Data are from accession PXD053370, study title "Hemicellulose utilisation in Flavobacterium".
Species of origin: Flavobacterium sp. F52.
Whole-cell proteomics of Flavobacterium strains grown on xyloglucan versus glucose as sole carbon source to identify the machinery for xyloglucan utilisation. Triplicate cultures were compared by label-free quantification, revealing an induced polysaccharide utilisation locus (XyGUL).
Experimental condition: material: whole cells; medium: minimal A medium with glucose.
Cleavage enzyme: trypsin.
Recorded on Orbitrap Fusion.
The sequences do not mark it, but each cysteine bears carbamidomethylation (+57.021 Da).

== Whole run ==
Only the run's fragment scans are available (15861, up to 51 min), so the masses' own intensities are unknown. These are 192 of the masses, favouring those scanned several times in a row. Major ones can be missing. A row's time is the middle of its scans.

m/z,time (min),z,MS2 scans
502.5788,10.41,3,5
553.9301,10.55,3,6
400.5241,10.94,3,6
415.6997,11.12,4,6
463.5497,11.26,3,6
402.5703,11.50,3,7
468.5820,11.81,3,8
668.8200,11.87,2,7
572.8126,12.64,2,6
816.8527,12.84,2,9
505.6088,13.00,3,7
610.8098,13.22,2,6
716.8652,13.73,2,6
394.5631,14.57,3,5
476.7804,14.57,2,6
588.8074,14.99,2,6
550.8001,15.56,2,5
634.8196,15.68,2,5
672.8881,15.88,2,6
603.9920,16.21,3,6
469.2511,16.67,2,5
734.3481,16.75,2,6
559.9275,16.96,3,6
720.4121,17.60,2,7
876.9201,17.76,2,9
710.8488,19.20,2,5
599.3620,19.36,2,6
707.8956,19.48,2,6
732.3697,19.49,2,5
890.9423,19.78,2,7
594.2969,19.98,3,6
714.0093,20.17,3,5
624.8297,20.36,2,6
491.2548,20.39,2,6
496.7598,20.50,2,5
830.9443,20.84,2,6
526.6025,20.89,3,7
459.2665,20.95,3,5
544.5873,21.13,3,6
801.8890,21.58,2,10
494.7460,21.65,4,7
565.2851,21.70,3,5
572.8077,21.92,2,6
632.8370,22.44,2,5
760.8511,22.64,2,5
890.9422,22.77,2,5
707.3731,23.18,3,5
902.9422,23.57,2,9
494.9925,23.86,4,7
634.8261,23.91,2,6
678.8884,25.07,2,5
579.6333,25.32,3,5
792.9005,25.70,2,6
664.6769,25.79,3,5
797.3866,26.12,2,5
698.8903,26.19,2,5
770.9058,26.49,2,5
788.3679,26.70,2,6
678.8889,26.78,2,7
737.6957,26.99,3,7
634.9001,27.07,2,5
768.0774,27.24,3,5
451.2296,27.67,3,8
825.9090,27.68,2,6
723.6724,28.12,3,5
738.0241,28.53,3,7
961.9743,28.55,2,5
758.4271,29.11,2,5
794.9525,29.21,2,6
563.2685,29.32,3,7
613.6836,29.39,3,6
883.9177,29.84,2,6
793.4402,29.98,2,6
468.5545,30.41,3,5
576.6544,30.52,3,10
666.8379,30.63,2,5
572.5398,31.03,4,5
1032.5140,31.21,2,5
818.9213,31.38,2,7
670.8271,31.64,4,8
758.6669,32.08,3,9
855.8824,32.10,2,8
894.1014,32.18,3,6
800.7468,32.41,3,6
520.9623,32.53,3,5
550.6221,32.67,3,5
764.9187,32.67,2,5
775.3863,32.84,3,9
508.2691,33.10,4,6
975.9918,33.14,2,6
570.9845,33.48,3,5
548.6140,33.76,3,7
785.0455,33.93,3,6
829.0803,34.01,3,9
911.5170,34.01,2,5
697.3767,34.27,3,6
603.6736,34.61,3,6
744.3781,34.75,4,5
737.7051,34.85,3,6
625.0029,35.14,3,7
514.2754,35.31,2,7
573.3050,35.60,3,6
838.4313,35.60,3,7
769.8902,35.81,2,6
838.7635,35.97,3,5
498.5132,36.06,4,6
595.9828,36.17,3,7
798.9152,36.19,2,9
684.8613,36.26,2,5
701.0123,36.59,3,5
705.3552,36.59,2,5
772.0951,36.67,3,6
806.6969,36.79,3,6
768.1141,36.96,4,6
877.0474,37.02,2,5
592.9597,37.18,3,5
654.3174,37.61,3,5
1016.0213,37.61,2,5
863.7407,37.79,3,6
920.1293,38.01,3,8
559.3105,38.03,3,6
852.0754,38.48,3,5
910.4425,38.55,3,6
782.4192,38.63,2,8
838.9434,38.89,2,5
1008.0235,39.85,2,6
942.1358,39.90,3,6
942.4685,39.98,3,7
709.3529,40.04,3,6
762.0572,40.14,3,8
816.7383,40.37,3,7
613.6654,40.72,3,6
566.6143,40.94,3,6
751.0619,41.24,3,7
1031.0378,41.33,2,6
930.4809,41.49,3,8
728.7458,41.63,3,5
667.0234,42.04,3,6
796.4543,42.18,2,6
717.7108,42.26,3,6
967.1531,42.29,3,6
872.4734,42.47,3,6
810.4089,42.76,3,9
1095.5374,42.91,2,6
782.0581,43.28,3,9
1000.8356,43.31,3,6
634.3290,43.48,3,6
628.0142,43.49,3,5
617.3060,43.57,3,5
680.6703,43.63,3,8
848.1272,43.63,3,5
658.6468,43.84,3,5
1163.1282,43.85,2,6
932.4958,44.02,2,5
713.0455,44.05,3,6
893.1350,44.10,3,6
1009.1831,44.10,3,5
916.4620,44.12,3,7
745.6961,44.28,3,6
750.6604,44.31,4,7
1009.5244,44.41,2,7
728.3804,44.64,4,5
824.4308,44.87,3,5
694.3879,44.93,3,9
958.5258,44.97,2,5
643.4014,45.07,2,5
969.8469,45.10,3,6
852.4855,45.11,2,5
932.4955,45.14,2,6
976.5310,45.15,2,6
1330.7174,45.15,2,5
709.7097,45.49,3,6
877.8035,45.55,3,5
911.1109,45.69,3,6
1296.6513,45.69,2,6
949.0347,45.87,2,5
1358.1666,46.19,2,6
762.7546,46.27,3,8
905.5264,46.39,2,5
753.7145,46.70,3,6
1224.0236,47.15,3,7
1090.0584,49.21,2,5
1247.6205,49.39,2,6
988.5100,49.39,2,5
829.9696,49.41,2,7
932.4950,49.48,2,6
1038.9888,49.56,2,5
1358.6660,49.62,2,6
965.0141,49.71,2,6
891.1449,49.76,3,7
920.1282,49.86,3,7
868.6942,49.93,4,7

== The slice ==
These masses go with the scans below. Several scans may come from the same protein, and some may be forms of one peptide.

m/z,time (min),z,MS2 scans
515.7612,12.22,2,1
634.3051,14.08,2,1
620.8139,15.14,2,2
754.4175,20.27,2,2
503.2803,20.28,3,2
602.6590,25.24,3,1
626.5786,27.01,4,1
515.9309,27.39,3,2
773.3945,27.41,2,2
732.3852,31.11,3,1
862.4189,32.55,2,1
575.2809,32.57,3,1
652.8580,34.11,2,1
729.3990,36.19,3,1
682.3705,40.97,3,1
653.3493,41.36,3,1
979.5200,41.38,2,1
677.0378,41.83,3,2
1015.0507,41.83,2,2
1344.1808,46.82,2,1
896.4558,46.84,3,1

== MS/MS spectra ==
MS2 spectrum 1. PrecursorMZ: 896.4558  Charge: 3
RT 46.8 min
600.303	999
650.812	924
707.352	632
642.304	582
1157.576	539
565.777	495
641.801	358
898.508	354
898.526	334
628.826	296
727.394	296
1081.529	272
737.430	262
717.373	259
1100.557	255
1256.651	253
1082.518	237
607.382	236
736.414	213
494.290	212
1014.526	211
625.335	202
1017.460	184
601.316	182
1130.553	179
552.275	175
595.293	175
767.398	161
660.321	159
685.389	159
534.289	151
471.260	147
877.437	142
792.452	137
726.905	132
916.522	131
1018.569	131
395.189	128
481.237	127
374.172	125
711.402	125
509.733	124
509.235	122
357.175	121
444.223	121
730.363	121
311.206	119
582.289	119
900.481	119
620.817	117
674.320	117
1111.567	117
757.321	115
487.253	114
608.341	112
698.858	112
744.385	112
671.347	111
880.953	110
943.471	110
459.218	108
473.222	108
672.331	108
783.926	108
Peaks accounted for: 494.290 -> y4; 607.382 -> y5; 736.414 -> y6; 1100.557 -> y9; 1157.576 -> y10; 1256.651 -> y11; 628.826 -> y11^2+; 600.303 -> b6; 671.347 -> b7; 1017.460 -> b10; 1130.553 -> b11; 727.394 -> y13-NH3^2+; 582.289 -> b6-H2O; 357.175 -> int. IEN
Matches:
1) GVSIENAMNTLSTLVGSNYEISFIK	very likely, 90%
Protein: Hydrophobe/amphiphile efflux-1 (HAE1) family protein (NU08_0221, A0A444W4Q2, Flavobacterium anhuiense)

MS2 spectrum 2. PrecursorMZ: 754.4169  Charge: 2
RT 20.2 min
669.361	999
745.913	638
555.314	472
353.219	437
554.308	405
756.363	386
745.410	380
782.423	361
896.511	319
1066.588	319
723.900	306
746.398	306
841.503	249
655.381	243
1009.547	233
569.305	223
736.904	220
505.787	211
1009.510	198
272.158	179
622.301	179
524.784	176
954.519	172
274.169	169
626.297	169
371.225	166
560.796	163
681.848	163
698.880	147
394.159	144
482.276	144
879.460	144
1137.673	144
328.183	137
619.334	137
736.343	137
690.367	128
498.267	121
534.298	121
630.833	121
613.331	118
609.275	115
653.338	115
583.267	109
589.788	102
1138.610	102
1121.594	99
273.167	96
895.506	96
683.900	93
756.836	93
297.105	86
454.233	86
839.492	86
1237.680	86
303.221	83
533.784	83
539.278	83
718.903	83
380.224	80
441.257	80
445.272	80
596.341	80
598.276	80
Peaks accounted for: 554.308 -> y4; 782.423 -> y6; 895.506 -> y7; 1009.547 -> y8; 533.784 -> y9^2+; 569.305 -> y10^2+; 669.361 -> y12^2+; 718.903 -> y13^2+; 272.158 -> b3; 371.225 -> b4; 613.331 -> b7; 839.492 -> b9; 954.519 -> b10; 524.784 -> y9-H2O^2+; 560.796 -> y10-NH3^2+; 353.219 -> b4-H2O; 745.410 -> p-H2O^2+; 745.913 -> p-NH3^2+
Matches:
1) AVTVAGNLLDHNRK	near certain, 99%
Protein: Methionine synthase (metH_1, A0AAC9GH92, Flavobacterium anhuiense)

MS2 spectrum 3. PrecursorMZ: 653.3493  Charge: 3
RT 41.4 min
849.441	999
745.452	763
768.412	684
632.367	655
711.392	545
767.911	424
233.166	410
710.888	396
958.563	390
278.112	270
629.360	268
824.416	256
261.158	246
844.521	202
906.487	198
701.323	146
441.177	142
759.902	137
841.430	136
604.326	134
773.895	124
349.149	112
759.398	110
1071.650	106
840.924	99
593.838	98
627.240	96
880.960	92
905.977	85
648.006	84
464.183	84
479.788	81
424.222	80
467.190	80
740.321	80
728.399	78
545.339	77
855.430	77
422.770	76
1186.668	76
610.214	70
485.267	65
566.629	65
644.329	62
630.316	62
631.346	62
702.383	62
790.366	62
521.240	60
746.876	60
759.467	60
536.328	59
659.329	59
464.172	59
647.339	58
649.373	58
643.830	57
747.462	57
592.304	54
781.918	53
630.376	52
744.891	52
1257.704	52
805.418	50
Peaks accounted for: 545.339 -> y4; 632.367 -> y5; 745.452 -> y6; 844.521 -> y7; 422.770 -> y7^2+; 958.563 -> y8; 479.788 -> y8^2+; 1071.650 -> y9; 536.328 -> y9^2+; 1186.668 -> y10; 593.838 -> y10^2+; 1257.704 -> y11; 629.360 -> y11^2+; 710.888 -> y12^2+; 767.911 -> y13^2+; 849.441 -> y14^2+; 566.629 -> y14^3+; 905.977 -> y15^2+; 604.326 -> y15^3+; 261.158 -> b2; 424.222 -> b3; 701.323 -> b5; 702.383 -> y12-NH3^2+; 759.398 -> y13-NH3^2+; 840.924 -> y14-NH3^2+; 521.240 -> b4-NH3; 233.166 -> a2; 647.339 -> p-H2O^3+; 278.112 -> int. YN; 349.149 -> int. NYA; 441.177 -> int. YNY; 464.172 -> int. NYAD; 711.392 -> y12^2+ M+1; 759.902 -> y13-NH3^2+ M+1; 768.412 -> y13^2+ M+1; 841.430 -> y14-NH3^2+ M+1
Matches:
1) FLYNYADINVLSELKR	near certain, 99%
Protein: Hydrophobe/amphiphile efflux-1 (HAE1) family protein (NU08_0221, A0A444W4Q2, Flavobacterium anhuiense)

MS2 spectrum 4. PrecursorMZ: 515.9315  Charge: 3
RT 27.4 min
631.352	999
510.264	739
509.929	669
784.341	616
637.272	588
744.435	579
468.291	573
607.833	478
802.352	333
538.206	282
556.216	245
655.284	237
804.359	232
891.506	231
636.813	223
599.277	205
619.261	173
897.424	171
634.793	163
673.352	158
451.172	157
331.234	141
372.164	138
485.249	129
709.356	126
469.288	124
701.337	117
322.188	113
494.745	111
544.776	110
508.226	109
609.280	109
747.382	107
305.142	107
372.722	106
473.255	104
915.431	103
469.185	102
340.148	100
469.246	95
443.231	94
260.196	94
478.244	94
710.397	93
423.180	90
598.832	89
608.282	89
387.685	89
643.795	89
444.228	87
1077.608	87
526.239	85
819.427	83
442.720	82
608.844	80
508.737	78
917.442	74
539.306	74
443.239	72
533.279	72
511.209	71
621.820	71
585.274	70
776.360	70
Peaks accounted for: 260.196 -> y2; 331.234 -> y3; 468.291 -> y4; 631.352 -> y5; 744.435 -> y6; 372.722 -> y6^2+; 891.506 -> y7; 1077.608 -> y9; 539.306 -> y9^2+; 607.833 -> y10^2+; 673.352 -> y11^2+; 469.185 -> b4; 556.216 -> b5; 655.284 -> b6; 802.352 -> b7; 915.431 -> b8; 608.282 -> b10^2+; 643.795 -> b11^2+; 598.832 -> y10-H2O^2+; 451.172 -> b4-H2O; 538.206 -> b5-H2O; 637.272 -> b6-H2O; 784.341 -> b7-H2O; 897.424 -> b8-H2O; 599.277 -> b10-H2O^2+; 634.793 -> b11-H2O^2+; 509.929 -> p-H2O^3+; 322.188 -> int. HAI; 372.164 -> int. YHA; 485.249 -> int. LYHA; 510.264 -> p-H2O^3+ M+1
Matches:
1) EAMHSVFLYHAIK	near certain, 99%
Protein: Methionine synthase (metH_1, A0AAC9GH92, Flavobacterium anhuiense)

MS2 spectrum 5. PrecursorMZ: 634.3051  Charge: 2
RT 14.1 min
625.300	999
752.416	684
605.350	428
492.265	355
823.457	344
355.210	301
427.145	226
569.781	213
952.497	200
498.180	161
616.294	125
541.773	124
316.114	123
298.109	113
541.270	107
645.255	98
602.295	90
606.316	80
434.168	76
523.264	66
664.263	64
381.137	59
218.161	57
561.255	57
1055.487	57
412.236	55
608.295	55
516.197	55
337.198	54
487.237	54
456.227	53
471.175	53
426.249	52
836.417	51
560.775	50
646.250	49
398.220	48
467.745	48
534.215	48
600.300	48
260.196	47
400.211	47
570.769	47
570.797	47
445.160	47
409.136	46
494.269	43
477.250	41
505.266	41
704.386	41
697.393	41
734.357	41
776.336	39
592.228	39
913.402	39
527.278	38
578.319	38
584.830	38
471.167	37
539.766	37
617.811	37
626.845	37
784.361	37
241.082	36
Peaks accounted for: 355.210 -> y3; 492.265 -> y4; 605.350 -> y5; 752.416 -> y6; 823.457 -> y7; 412.236 -> y7^2+; 952.497 -> y8; 541.270 -> y9^2+; 569.781 -> y10^2+; 316.114 -> b3; 445.160 -> b4; 516.197 -> b5; 776.336 -> b7; 913.402 -> b8; 561.255 -> b10^2+; 337.198 -> y3-H2O; 467.745 -> y8-H2O^2+; 560.775 -> y10-H2O^2+; 298.109 -> b3-H2O; 427.145 -> b4-H2O; 498.180 -> b5-H2O; 645.255 -> b6-H2O; 625.300 -> p-H2O^2+; 398.220 -> int. FIH; 541.773 -> y9^2+ M+1
Matches:
1) EGEEAFIHHAK	near certain, 99%
Protein: Methionine synthase (metH_1, A0AAC9GH92, Flavobacterium anhuiense)

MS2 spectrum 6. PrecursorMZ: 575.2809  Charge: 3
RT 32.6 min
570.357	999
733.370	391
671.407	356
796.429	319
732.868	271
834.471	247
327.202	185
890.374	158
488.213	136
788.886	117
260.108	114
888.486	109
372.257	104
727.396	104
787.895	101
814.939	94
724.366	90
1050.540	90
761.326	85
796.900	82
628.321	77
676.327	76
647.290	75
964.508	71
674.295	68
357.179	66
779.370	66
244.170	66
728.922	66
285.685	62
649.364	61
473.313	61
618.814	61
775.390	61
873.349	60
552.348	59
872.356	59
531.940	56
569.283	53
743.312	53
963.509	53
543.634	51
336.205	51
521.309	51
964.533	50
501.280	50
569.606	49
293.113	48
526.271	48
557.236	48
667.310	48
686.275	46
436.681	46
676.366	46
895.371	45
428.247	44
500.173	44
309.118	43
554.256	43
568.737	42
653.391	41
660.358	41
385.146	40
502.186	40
Peaks accounted for: 244.170 -> y2; 372.257 -> y3; 473.313 -> y4; 570.357 -> y5; 285.685 -> y5^2+; 671.407 -> y6; 336.205 -> y6^2+; 834.471 -> y7; 963.509 -> y8; 1050.540 -> y9; 618.814 -> y10^2+; 676.327 -> y11^2+; 732.868 -> y12^2+; 796.900 -> y13^2+; 260.108 -> b2; 488.213 -> b4; 674.295 -> b5; 761.326 -> b6; 890.374 -> b7; 552.348 -> y5-H2O; 653.391 -> y6-H2O; 327.202 -> y6-H2O^2+; 724.366 -> y12-NH3^2+; 787.895 -> y13-H2O^2+; 743.312 -> b6-H2O; 872.356 -> b7-H2O; 873.349 -> b7-NH3; 569.283 -> p-H2O^3+; 569.606 -> p-NH3^3+; 293.113 -> int. EY; 357.179 -> int. QLD; 428.247 -> int. TPTK; 733.370 -> y12^2+ M+1
Matches:
1) MQLDWSEYTPTKPK	near certain, 99%
Protein: Methionine synthase (metH_1, A0AAC9GH92, Flavobacterium anhuiense)

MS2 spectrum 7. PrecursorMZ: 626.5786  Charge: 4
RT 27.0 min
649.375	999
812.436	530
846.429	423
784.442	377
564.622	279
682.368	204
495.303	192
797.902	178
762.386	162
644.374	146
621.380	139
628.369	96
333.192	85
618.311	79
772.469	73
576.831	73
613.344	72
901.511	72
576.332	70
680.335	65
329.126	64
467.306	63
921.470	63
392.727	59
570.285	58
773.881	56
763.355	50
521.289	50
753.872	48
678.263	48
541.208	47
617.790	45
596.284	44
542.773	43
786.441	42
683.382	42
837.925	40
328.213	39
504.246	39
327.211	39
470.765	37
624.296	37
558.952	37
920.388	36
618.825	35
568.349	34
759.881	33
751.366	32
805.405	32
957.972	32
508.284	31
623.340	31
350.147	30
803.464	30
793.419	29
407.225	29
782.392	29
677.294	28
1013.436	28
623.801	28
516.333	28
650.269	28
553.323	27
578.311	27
Peaks accounted for: 333.192 -> y2; 644.374 -> y5; 772.469 -> y6; 901.511 -> y7; 576.332 -> y9^2+; 682.368 -> y11^2+; 762.386 -> y12^2+; 797.902 -> y13^2+; 846.429 -> y14^2+; 564.622 -> y14^3+; 327.211 -> b3; 495.303 -> b5; 649.375 -> b7; 812.436 -> b8; 753.872 -> y12-NH3^2+; 837.925 -> y14-NH3^2+; 467.306 -> a5; 621.380 -> a7; 784.442 -> a8; 329.126 -> int. PAC; 350.147 -> int. PDH; 508.284 -> int. HLEK; 541.208 -> int. PACPD; 678.263 -> int. PACPDH; 576.831 -> y9^2+ M+1
Matches:
1) GIRPAPGYPACPDHLEKPTIWK	near certain, 99%
Protein: Methionine synthase (metH_1, A0AAC9GH92, Flavobacterium anhuiense)

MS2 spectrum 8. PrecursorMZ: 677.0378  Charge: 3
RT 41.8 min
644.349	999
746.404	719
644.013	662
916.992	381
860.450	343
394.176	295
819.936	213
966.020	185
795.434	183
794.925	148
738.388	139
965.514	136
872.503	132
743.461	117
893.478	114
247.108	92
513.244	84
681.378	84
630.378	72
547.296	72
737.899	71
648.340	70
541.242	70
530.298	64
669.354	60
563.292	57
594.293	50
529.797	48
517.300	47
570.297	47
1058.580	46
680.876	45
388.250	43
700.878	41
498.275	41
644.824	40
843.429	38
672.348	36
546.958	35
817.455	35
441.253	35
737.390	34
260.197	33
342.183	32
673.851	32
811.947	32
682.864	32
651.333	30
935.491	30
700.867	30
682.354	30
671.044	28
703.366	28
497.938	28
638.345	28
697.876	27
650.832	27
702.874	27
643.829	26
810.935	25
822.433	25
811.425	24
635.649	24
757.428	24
Peaks accounted for: 260.197 -> y2; 388.250 -> y4; 517.300 -> y5; 630.378 -> y6; 743.461 -> y7; 872.503 -> y8; 1058.580 -> y9; 529.797 -> y9^2+; 680.876 -> y12^2+; 738.388 -> y13^2+; 794.925 -> y14^2+; 860.450 -> y15^2+; 916.992 -> y16^2+; 965.514 -> y17^2+; 644.013 -> y17^3+; 441.253 -> b4; 669.354 -> b6; 843.429 -> b8; 643.829 -> b11^2+; 570.297 -> b10-H2O^2+; 671.044 -> p-H2O^3+; 342.183 -> int. PIM; 644.349 -> y17^3+ M+1; 966.020 -> y17^2+ M+1
Matches:
1) VPIMIDSSKWEIIEAGLK	near certain, 99%
Protein: Methionine synthase (metH_1, A0AAC9GH92, Flavobacterium anhuiense)

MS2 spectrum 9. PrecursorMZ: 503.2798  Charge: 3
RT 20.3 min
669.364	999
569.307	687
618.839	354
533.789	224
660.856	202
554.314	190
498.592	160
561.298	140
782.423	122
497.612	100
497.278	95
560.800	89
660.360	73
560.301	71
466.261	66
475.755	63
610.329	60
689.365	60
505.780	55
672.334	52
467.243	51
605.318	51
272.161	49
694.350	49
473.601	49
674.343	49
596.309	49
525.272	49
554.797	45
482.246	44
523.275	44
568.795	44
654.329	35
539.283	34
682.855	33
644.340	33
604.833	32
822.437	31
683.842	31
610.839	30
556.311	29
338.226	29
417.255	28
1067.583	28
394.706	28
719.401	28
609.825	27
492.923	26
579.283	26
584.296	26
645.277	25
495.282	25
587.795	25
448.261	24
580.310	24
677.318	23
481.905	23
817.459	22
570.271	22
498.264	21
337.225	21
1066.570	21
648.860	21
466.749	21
Same neutral mass as scan 2, at another charge and at about the same time. The peaks in common include that scan's b3, y4, y6, y9^2+, y10^2+ and y12^2+.
Peaks accounted for: 417.255 -> y3; 554.314 -> y4; 782.423 -> y6; 448.261 -> y7^2+; 1066.570 -> y9; 533.789 -> y9^2+; 569.307 -> y10^2+; 618.839 -> y11^2+; 669.364 -> y12^2+; 272.161 -> b3; 525.272 -> y9-NH3^2+; 560.301 -> y10-H2O^2+; 560.800 -> y10-NH3^2+; 610.329 -> y11-NH3^2+; 660.360 -> y12-H2O^2+; 660.856 -> y12-NH3^2+; 497.278 -> p-H2O^3+; 497.612 -> p-H2O^3+ M+1
Matches:
1) AVTVAGNLLDHNRK	near certain, 99%
Protein: Methionine synthase (metH_1, A0AAC9GH92, Flavobacterium anhuiense)

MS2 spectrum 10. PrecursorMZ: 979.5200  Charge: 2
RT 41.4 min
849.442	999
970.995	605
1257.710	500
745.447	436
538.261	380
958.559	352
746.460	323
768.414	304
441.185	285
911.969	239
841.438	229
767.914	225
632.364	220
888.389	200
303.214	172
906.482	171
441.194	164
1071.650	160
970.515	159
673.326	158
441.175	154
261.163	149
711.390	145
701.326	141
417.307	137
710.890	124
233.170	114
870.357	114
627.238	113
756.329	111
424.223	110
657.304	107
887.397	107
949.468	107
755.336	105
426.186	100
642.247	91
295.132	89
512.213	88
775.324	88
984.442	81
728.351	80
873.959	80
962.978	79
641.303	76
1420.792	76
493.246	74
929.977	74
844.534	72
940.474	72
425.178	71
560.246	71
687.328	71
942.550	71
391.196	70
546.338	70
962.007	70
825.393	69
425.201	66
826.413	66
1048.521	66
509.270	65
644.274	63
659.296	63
Same neutral mass as scan 3, in a different charge state and at about the same time. The peaks in common include scan 3's y6, y7, y8, y9, y11, y12^2+, y13^2+ and y14^2+.
Peaks accounted for: 303.214 -> y2; 632.364 -> y5; 745.447 -> y6; 844.534 -> y7; 958.559 -> y8; 1071.650 -> y9; 1257.710 -> y11; 1420.792 -> y12; 710.890 -> y12^2+; 767.914 -> y13^2+; 849.442 -> y14^2+; 261.163 -> b2; 424.223 -> b3; 538.261 -> b4; 701.326 -> b5; 887.397 -> b7; 755.336 -> b6-NH3; 870.357 -> b7-NH3; 970.515 -> p-H2O^2+; 970.995 -> p-NH3^2+; 391.196 -> int. LYN; 441.175 -> int. YNY; 512.213 -> int. YNYA; 711.390 -> y12^2+ M+1; 768.414 -> y13^2+ M+1
Matches:
1) FLYNYADINVLSELKR	near certain, 99%
Protein: Hydrophobe/amphiphile efflux-1 (HAE1) family protein (NU08_0221, A0A444W4Q2, Flavobacterium anhuiense)

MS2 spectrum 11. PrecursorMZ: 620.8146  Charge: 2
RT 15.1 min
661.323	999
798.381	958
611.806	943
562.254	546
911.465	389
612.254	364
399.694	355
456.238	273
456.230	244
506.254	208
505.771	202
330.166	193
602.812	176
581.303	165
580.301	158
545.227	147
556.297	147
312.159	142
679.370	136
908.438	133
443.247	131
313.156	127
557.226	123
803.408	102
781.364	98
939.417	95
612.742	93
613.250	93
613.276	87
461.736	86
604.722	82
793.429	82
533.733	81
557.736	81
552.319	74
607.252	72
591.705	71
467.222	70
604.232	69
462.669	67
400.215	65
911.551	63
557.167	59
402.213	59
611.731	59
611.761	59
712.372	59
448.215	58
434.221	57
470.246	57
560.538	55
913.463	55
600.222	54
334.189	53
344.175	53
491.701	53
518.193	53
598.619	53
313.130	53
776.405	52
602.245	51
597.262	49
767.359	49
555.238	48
Peaks accounted for: 448.215 -> y4; 562.254 -> y5; 661.323 -> y6; 798.381 -> y7; 399.694 -> y7^2+; 911.465 -> y8; 456.238 -> y8^2+; 505.771 -> y9^2+; 556.297 -> y10^2+; 330.166 -> b3; 443.247 -> b4; 580.301 -> b5; 679.370 -> b6; 793.429 -> b7; 908.438 -> b8; 545.227 -> y5-NH3; 781.364 -> y7-NH3; 312.159 -> b3-H2O; 776.405 -> b7-NH3; 611.806 -> p-H2O^2+
Matches:
1) ETVIHVNDASR	near certain, 99%
Protein: Methionine synthase (metH_1, A0AAC9GH92, Flavobacterium anhuiense)

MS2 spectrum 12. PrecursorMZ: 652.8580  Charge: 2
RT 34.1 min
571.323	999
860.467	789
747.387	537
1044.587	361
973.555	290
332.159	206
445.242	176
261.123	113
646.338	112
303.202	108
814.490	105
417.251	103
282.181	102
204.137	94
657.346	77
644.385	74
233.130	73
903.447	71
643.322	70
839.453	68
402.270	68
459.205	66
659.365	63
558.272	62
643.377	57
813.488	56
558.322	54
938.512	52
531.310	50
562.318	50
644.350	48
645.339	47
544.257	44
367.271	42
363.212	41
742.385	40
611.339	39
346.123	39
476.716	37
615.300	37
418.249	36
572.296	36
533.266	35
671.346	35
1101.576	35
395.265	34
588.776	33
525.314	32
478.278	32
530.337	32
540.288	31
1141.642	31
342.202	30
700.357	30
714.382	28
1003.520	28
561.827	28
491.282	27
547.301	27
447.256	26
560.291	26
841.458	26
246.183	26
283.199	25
Peaks accounted for: 204.137 -> y2; 303.202 -> y3; 402.270 -> y4; 531.310 -> y5; 646.338 -> y6; 747.387 -> y7; 860.467 -> y8; 973.555 -> y9; 1044.587 -> y10; 1141.642 -> y11; 571.323 -> y11^2+; 261.123 -> b2; 332.159 -> b3; 445.242 -> b4; 558.322 -> b5; 659.365 -> b6; 903.447 -> b8; 1101.576 -> b10; 478.278 -> y9-H2O^2+; 562.318 -> y11-H2O^2+; 233.130 -> a2; 644.350 -> p-NH3^2+; 282.181 -> int. PAI; 346.123 -> int. TDE; 395.265 -> int. PAIL; 459.205 -> int. LTDE; 611.339 -> int. PAILTD
Matches:
1) YPAILTDEVVGK	near certain, 99%
Protein: a variant or close relative of Methionine synthase (metH_1, A0AAC9GH92, Flavobacterium anhuiense)

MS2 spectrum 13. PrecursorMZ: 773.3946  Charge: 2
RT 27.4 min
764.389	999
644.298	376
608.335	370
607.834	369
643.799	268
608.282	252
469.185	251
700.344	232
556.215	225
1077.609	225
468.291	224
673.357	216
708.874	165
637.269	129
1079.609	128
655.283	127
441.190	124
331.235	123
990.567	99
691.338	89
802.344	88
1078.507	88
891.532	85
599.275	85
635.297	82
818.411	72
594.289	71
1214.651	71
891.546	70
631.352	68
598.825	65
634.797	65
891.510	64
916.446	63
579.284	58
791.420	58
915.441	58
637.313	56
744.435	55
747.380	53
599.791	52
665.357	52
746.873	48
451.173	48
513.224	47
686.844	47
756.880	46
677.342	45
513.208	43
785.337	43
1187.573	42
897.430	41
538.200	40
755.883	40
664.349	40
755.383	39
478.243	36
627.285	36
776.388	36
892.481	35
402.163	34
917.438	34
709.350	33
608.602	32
The same neutral mass as scan 4, in a different charge state and at about the same time. Shared peaks include scan 4's y3, y4, y5, y6, y7, y9, y10^2+ and y11^2+.
Peaks accounted for: 331.235 -> y3; 468.291 -> y4; 631.352 -> y5; 744.435 -> y6; 891.510 -> y7; 990.567 -> y8; 1077.609 -> y9; 1214.651 -> y10; 607.834 -> y10^2+; 673.357 -> y11^2+; 708.874 -> y12^2+; 469.185 -> b4; 556.215 -> b5; 655.283 -> b6; 802.344 -> b7; 915.441 -> b8; 1078.507 -> b9; 608.282 -> b10^2+; 643.799 -> b11^2+; 700.344 -> b12^2+; 598.825 -> y10-H2O^2+; 664.349 -> y11-H2O^2+; 451.173 -> b4-H2O; 538.200 -> b5-H2O; 637.269 -> b6-H2O; 897.430 -> b8-H2O; 599.275 -> b10-H2O^2+; 634.797 -> b11-H2O^2+; 691.338 -> b12-H2O^2+; 441.190 -> a4; 627.285 -> a6; 764.389 -> p-H2O^2+; 608.335 -> y10^2+ M+1; 635.297 -> b11-H2O^2+ M+1; 644.298 -> b11^2+ M+1; 916.446 -> b8 M+1
Matches:
1) EAMHSVFLYHAIK	near certain, 99%
Protein: Methionine synthase (metH_1, A0AAC9GH92, Flavobacterium anhuiense)

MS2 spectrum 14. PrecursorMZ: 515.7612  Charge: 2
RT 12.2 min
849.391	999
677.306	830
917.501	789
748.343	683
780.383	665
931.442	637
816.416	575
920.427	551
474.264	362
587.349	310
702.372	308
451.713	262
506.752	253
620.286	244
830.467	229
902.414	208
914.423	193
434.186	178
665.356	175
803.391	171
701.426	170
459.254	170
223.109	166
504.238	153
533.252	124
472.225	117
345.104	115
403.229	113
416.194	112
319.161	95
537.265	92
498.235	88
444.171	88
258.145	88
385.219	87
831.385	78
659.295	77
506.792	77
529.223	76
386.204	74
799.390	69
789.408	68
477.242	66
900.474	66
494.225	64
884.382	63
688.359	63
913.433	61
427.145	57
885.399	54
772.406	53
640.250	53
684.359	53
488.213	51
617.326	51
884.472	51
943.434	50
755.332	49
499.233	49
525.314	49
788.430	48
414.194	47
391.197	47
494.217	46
Peaks accounted for: 403.229 -> y3; 474.264 -> y4; 587.349 -> y5; 702.372 -> y6; 816.416 -> y7; 931.442 -> y8; 444.171 -> b4; 258.145 -> y2-NH3; 385.219 -> y3-H2O; 386.204 -> y3-NH3; 684.359 -> y6-H2O; 799.390 -> y7-NH3; 913.433 -> y8-H2O; 914.423 -> y8-NH3; 427.145 -> b4-NH3; 506.752 -> p-H2O^2+; 345.104 -> int. DND; 414.194 -> int. NDLA
Matches:
1) VDNDLAQQK	near certain, 99%
Protein: Hydrophobe/amphiphile efflux-1 (HAE1) family protein (NU08_0221, A0A444W4Q2, Flavobacterium anhuiense)
Likely interfering peptide: ISETRPLSK, charge 2, m/z 515.80; its peaks: 701.426 -> y6; 830.467 -> y7; 884.472 -> b8; 917.501 -> y8

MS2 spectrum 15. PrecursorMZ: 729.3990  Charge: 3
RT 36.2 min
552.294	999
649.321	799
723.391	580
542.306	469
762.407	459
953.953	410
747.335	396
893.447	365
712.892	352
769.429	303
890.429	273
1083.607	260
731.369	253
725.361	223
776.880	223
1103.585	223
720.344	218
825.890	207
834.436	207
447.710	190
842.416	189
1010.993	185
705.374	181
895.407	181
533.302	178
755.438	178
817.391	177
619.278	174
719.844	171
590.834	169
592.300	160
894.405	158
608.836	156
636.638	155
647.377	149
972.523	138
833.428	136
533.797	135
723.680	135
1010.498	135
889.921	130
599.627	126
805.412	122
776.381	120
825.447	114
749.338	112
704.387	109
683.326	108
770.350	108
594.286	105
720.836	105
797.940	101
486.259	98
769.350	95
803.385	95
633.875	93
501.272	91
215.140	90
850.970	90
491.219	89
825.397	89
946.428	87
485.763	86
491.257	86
Peaks accounted for: 592.300 -> y6; 649.321 -> y7; 762.407 -> y8; 893.447 -> y9; 1103.585 -> y11; 552.294 -> y11^2+; 608.836 -> y12^2+; 850.970 -> y16^2+; 972.523 -> y18^2+; 486.259 -> b4; 842.416 -> b7; 485.763 -> b8^2+; 1083.607 -> b9; 542.306 -> b9^2+; 590.834 -> b10^2+; 647.377 -> b11^2+; 712.892 -> b12^2+; 769.429 -> b13^2+; 797.940 -> b14^2+; 825.397 -> b7-NH3; 533.302 -> b9-H2O^2+; 533.797 -> b9-NH3^2+; 704.387 -> b12-NH3^2+; 215.140 -> a2; 723.391 -> p-H2O^3+
Matches:
1) ELDKQDIKIPIMIGGATTSR	near certain, 99%
Protein: Methionine synthase (metH_1, A0AAC9GH92, Flavobacterium anhuiense)

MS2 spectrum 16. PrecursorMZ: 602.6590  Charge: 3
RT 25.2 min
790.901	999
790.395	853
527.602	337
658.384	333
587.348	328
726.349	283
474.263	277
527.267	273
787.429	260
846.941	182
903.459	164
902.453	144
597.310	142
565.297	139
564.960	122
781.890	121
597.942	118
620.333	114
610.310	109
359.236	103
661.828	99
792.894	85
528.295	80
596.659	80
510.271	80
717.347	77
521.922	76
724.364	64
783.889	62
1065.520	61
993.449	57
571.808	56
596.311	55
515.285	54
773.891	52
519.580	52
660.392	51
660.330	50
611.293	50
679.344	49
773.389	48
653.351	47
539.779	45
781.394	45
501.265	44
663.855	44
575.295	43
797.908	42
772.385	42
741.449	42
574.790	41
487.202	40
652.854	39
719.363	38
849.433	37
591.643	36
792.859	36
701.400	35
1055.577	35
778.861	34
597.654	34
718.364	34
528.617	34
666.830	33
Peaks accounted for: 359.236 -> y3; 474.263 -> y4; 587.348 -> y5; 658.384 -> y6; 787.429 -> y7; 902.453 -> y8; 1065.520 -> y9; 597.310 -> y10^2+; 661.828 -> y11^2+; 726.349 -> y12^2+; 790.395 -> y13^2+; 527.267 -> y13^3+; 846.941 -> y14^2+; 564.960 -> y14^3+; 741.449 -> b6; 510.271 -> b8^2+; 574.790 -> b9^2+; 610.310 -> b10^2+; 724.364 -> b12^2+; 717.347 -> y12-H2O^2+; 781.394 -> y13-H2O^2+; 781.890 -> y13-NH3^2+; 501.265 -> b8-H2O^2+; 772.385 -> b13-NH3^2+; 596.659 -> p-H2O^3+; 527.602 -> y13^3+ M+1; 565.297 -> y14^3+ M+1; 575.295 -> b9^2+ M+1; 790.901 -> y13^2+ M+1; 903.459 -> y8 M+1
Matches:
1) LIKEEKYDEALDIAR	near certain, 99%
Protein: Methionine synthase (metH_1, A0AAC9GH92, Flavobacterium anhuiense)

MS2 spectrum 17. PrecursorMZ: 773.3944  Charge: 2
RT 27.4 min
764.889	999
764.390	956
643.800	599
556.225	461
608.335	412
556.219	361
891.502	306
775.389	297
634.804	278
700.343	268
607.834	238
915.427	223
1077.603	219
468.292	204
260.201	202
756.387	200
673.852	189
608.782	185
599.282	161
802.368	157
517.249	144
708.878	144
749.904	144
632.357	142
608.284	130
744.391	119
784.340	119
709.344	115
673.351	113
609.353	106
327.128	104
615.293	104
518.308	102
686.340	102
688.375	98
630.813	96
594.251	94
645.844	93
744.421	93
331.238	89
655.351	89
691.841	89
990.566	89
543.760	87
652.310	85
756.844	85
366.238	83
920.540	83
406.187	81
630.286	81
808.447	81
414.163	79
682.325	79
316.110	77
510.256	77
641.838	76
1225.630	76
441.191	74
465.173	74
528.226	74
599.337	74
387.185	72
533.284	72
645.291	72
Same precursor as scan 13 and at about the same time. The peaks in common include scan 13's y3, y4, y7, y8, y9, y10^2+, y11^2+ and y12^2+.
Peaks accounted for: 260.201 -> y2; 331.238 -> y3; 468.292 -> y4; 891.502 -> y7; 990.566 -> y8; 1077.603 -> y9; 607.834 -> y10^2+; 673.351 -> y11^2+; 708.878 -> y12^2+; 556.219 -> b5; 802.368 -> b7; 915.427 -> b8; 608.284 -> b10^2+; 643.800 -> b11^2+; 700.343 -> b12^2+; 784.340 -> b7-H2O; 599.282 -> b10-H2O^2+; 634.804 -> b11-H2O^2+; 528.226 -> a5; 764.390 -> p-H2O^2+; 764.889 -> p-NH3^2+; 608.782 -> b10^2+ M+1
Matches:
1) EAMHSVFLYHAIK	near certain, 99%
Protein: Methionine synthase (metH_1, A0AAC9GH92, Flavobacterium anhuiense)

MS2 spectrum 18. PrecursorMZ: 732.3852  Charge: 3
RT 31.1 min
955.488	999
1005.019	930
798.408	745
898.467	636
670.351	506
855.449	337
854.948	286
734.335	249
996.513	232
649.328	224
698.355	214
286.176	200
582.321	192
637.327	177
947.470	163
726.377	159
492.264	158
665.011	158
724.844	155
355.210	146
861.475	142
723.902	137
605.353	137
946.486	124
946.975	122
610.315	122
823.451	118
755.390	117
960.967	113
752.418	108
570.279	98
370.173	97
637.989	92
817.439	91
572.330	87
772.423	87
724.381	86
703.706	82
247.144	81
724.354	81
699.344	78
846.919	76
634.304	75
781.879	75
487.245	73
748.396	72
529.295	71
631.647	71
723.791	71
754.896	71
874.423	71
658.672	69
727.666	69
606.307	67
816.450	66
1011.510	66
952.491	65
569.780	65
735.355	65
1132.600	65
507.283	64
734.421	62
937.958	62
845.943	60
Relative to scan 5, the neutral mass is about 927.54 Da heavier. The peaks in common include scan 5's y3, y4, y5, y6, y7, y8 and y10^2+. Moved by the same mass, divided by the ion's charge: scan 5's y9^2+ to 1005.019 (y18^2+ here).
Peaks accounted for: 355.210 -> y3; 492.264 -> y4; 605.353 -> y5; 752.418 -> y6; 823.451 -> y7; 952.491 -> y8; 569.780 -> y10^2+; 634.304 -> y11^2+; 698.355 -> y12^2+; 754.896 -> y13^2+; 798.408 -> y14^2+; 854.948 -> y15^2+; 898.467 -> y16^2+; 955.488 -> y17^2+; 637.327 -> y17^3+; 1005.019 -> y18^2+; 670.351 -> y18^3+; 286.176 -> b3; 487.245 -> b5; 529.295 -> b10^2+; 845.943 -> y15-H2O^2+; 946.486 -> y17-H2O^2+; 946.975 -> y17-NH3^2+; 996.513 -> y18-NH3^2+; 582.321 -> b6-H2O; 726.377 -> p-H2O^3+; 855.449 -> y15^2+ M+1; 947.470 -> y17-NH3^2+ M+1
Matches:
1) SVVNSISLKEGEEAFIHHAK	near certain, 99%
Protein: Methionine synthase (metH_1, A0AAC9GH92, Flavobacterium anhuiense)

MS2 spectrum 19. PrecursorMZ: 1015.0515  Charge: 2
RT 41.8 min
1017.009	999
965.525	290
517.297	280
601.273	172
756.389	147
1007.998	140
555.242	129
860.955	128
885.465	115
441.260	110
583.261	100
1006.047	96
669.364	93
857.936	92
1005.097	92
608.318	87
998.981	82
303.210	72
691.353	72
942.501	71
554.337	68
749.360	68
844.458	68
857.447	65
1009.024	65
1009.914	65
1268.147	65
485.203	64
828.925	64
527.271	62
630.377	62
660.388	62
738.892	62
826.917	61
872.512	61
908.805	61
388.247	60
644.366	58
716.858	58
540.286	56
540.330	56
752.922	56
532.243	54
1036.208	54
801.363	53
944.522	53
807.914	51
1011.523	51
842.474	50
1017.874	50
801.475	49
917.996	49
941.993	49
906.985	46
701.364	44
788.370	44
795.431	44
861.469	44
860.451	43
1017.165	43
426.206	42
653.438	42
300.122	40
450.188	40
Same neutral mass as scan 8, in a different charge state and at about the same time. Recurring here: that scan's b4, b6, y5, y6, y8, y15^2+ and y17^2+.
Peaks accounted for: 517.297 -> y5; 630.377 -> y6; 872.512 -> y8; 860.451 -> y15^2+; 965.525 -> y17^2+; 441.260 -> b4; 554.337 -> b5; 669.364 -> b6; 756.389 -> b7; 885.465 -> b16^2+; 941.993 -> b17^2+; 691.353 -> b12-H2O^2+; 1006.047 -> p-H2O^2+; 942.501 -> b17^2+ M+1
Matches:
1) VPIMIDSSKWEIIEAGLK	near certain, 99%
Protein: Methionine synthase (metH_1, A0AAC9GH92, Flavobacterium anhuiense)

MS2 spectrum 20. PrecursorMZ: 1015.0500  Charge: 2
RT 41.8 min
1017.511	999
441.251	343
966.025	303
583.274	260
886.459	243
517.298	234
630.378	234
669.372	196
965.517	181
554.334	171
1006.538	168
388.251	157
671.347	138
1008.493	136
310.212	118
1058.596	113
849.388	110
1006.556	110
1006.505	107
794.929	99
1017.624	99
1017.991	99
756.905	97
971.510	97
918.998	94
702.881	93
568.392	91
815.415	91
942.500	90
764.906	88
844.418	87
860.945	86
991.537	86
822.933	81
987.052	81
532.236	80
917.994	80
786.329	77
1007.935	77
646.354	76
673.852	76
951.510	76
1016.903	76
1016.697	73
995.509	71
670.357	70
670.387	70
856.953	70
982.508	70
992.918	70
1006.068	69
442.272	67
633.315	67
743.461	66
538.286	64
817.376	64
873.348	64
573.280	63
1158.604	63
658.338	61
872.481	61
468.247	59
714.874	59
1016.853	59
Same precursor as scan 19 and at about the same time. The peaks in common include that scan's b4, b5, b6, y5, y6 and y17^2+.
Peaks accounted for: 388.251 -> y4; 517.298 -> y5; 630.378 -> y6; 743.461 -> y7; 1058.596 -> y9; 794.929 -> y14^2+; 965.517 -> y17^2+; 310.212 -> b3; 441.251 -> b4; 554.334 -> b5; 669.372 -> b6; 971.510 -> b9; 756.905 -> b13^2+; 856.953 -> b15^2+; 1006.538 -> p-NH3^2+; 966.025 -> y17^2+ M+1
Matches:
1) VPIMIDSSKWEIIEAGLK	near certain, 99%
Protein: Methionine synthase (metH_1, A0AAC9GH92, Flavobacterium anhuiense)

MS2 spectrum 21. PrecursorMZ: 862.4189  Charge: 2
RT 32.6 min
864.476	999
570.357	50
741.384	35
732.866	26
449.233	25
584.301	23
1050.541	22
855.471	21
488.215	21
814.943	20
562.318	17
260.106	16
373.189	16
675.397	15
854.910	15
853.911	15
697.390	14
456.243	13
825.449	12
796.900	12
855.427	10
The same neutral mass as scan 6, in a different charge state and at about the same time. Recurring here: that scan's b2, b4, y5, y9, y12^2+ and y13^2+.
Peaks accounted for: 570.357 -> y5; 1050.541 -> y9; 732.866 -> y12^2+; 796.900 -> y13^2+; 260.106 -> b2; 373.189 -> b3; 488.215 -> b4; 853.911 -> p-NH3^2+
Matches:
1) MQLDWSEYTPTKPK	very likely, 90%
Protein: Methionine synthase (metH_1, A0AAC9GH92, Flavobacterium anhuiense)

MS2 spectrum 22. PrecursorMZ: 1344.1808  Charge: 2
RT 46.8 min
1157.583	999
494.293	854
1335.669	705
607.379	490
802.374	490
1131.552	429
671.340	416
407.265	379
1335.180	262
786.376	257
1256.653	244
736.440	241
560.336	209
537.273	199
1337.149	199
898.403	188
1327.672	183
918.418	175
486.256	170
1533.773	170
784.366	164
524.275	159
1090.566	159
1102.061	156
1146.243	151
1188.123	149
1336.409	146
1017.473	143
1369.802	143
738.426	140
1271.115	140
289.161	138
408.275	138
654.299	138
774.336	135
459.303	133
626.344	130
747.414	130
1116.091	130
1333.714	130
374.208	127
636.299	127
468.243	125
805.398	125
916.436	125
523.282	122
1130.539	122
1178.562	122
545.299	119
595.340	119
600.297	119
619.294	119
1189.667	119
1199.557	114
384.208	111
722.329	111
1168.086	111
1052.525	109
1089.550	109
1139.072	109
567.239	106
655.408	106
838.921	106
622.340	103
The same neutral mass as scan 1, in a different charge state and at about the same time. Shared peaks include that scan's b6, b7, b10, b11, y4, y5, y10 and y11.
Peaks accounted for: 407.265 -> y3; 494.293 -> y4; 607.379 -> y5; 1157.583 -> y10; 1256.653 -> y11; 486.256 -> b5; 600.297 -> b6; 671.340 -> b7; 802.374 -> b8; 1017.473 -> b10; 1130.539 -> b11; 468.243 -> b5-H2O; 654.299 -> b7-NH3; 784.366 -> b8-H2O; 898.403 -> b9-H2O; 1199.557 -> b12-H2O; 1335.180 -> p-H2O^2+; 1335.669 -> p-NH3^2+
Matches:
1) GVSIENAMNTLSTLVGSNYEISFIK	near certain, 99%
Protein: Hydrophobe/amphiphile efflux-1 (HAE1) family protein (NU08_0221, A0A444W4Q2, Flavobacterium anhuiense)

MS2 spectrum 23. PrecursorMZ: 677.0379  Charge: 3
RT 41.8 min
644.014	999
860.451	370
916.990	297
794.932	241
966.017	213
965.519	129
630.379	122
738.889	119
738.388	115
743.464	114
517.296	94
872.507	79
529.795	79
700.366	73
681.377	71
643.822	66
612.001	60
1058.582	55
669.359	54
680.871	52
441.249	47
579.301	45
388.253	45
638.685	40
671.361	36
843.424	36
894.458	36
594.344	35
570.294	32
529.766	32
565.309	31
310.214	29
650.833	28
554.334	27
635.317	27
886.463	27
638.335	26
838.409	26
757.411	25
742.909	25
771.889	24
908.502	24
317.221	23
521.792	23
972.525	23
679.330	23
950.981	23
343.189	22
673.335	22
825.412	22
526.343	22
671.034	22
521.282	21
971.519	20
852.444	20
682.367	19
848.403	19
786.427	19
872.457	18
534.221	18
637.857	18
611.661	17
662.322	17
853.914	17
Same precursor as scan 8 and at about the same time. The peaks in common include that scan's y9^2+, y12^2+, y13^2+, y14^2+, y15^2+, y16^2+, y17^2+ and y17^3+.
Peaks accounted for: 317.221 -> y3; 388.253 -> y4; 517.296 -> y5; 630.379 -> y6; 743.464 -> y7; 872.507 -> y8; 1058.582 -> y9; 529.795 -> y9^2+; 680.871 -> y12^2+; 738.388 -> y13^2+; 794.932 -> y14^2+; 860.451 -> y15^2+; 916.990 -> y16^2+; 611.661 -> y16^3+; 965.519 -> y17^2+; 644.014 -> y17^3+; 310.214 -> b3; 441.249 -> b4; 554.334 -> b5; 669.359 -> b6; 843.424 -> b8; 971.519 -> b9; 579.301 -> b10^2+; 643.822 -> b11^2+; 700.366 -> b12^2+; 521.282 -> y9-NH3^2+; 825.412 -> b8-H2O; 570.294 -> b10-H2O^2+; 635.317 -> b11-NH3^2+; 526.343 -> a5; 671.034 -> p-H2O^3+; 671.361 -> p-NH3^3+; 681.377 -> y12^2+ M+1; 738.889 -> y13^2+ M+1; 966.017 -> y17^2+ M+1; 972.525 -> b9 M+1
Matches:
1) VPIMIDSSKWEIIEAGLK	near certain, 99%
Protein: Methionine synthase (metH_1, A0AAC9GH92, Flavobacterium anhuiense)

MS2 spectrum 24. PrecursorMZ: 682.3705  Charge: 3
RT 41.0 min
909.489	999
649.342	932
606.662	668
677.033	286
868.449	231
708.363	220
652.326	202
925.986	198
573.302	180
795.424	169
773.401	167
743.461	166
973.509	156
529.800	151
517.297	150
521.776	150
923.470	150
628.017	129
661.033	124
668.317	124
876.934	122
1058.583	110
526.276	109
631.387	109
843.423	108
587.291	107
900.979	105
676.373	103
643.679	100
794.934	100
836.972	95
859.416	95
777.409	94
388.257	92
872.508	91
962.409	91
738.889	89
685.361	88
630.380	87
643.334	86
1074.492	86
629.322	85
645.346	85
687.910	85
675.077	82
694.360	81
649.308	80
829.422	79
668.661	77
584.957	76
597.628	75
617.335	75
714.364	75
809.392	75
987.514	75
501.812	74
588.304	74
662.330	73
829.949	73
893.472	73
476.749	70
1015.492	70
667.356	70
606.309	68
Compared with scan 23, the neutral mass is about 16.00 Da heavier. Shared peaks include that scan's y4, y5, y6, y7, y8, y9, y9^2+ and y14^2+. Moved by the same mass, divided by the ion's charge: that scan's b6 to 685.361, b8 to 859.416, b9 to 987.514, b10^2+ to 587.291, b12^2+ to 708.363.
Peaks accounted for: 388.257 -> y4; 517.297 -> y5; 630.380 -> y6; 743.461 -> y7; 872.508 -> y8; 1058.583 -> y9; 529.800 -> y9^2+; 794.934 -> y14^2+; 868.449 -> y15^2+; 973.509 -> y17^2+; 649.342 -> y17^3+; 685.361 -> b6; 859.416 -> b8; 987.514 -> b9; 587.291 -> b10^2+; 708.363 -> b12^2+; 829.422 -> b14^2+; 893.472 -> b16^2+; 667.356 -> b6-H2O; 795.424 -> b8-CH4SO; 661.033 -> p-CH4SO^3+; 676.373 -> p-H2O^3+
Matches:
1) VPIM[+15.9949]IDSSKWEIIEAGLK	near certain, 99%
Protein: Methionine synthase (metH_1, A0AAC9GH92, Flavobacterium anhuiense)

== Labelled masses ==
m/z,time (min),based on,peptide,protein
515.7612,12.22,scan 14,VDNDLAQQK,Hydrophobe/amphiphile efflux-1 (HAE1) family protein (A0A444W4Q2)
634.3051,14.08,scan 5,EGEEAFIHHAK,Methionine synthase (A0AAC9GH92)
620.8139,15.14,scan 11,ETVIHVNDASR,Methionine synthase (A0AAC9GH92)
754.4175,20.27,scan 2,AVTVAGNLLDHNRK,Methionine synthase (A0AAC9GH92)
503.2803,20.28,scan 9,AVTVAGNLLDHNRK,Methionine synthase (A0AAC9GH92)
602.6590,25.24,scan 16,LIKEEKYDEALDIAR,Methionine synthase (A0AAC9GH92)
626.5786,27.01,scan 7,GIRPAPGYPACPDHLEKPTIWK,Methionine synthase (A0AAC9GH92)
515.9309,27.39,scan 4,EAMHSVFLYHAIK,Methionine synthase (A0AAC9GH92)
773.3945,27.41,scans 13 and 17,EAMHSVFLYHAIK,Methionine synthase (A0AAC9GH92)
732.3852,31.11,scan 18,SVVNSISLKEGEEAFIHHAK,Methionine synthase (A0AAC9GH92)
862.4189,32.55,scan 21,MQLDWSEYTPTKPK,Methionine synthase (A0AAC9GH92)
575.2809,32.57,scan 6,MQLDWSEYTPTKPK,Methionine synthase (A0AAC9GH92)
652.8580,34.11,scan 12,YPAILTDEVVGK,a variant or close relative of Methionine synthase (A0AAC9GH92)
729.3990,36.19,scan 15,ELDKQDIKIPIMIGGATTSR,Methionine synthase (A0AAC9GH92)
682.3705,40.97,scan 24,VPIM[+15.9949]IDSSKWEIIEAGLK,Methionine synthase (A0AAC9GH92)
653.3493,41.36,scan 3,FLYNYADINVLSELKR,Hydrophobe/amphiphile efflux-1 (HAE1) family protein (A0A444W4Q2)
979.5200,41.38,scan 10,FLYNYADINVLSELKR,Hydrophobe/amphiphile efflux-1 (HAE1) family protein (A0A444W4Q2)
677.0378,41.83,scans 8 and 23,VPIMIDSSKWEIIEAGLK,Methionine synthase (A0AAC9GH92)
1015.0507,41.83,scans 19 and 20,VPIMIDSSKWEIIEAGLK,Methionine synthase (A0AAC9GH92)
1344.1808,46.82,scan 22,GVSIENAMNTLSTLVGSNYEISFIK,Hydrophobe/amphiphile efflux-1 (HAE1) family protein (A0A444W4Q2)
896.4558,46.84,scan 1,GVSIENAMNTLSTLVGSNYEISFIK,Hydrophobe/amphiphile efflux-1 (HAE1) family protein (A0A444W4Q2)

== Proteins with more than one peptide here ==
- Scans 1, 3, 10, 14 and 22: 3 peptides of Hydrophobe/amphiphile efflux-1 (HAE1) family protein (NU08_0221, A0A444W4Q2, Flavobacterium anhuiense). These scans cover residues 153-168 and 730-763 of its 1055 residues.
- Scans 2, 4, 5, 6, 7, 8, 9, 11, 12, 13, 15, 16, 17, 18, 19, 20, 21, 23 and 24: 11 peptides of Methionine synthase (metH_1, A0AAC9GH92, Flavobacterium anhuiense) or of its close relatives.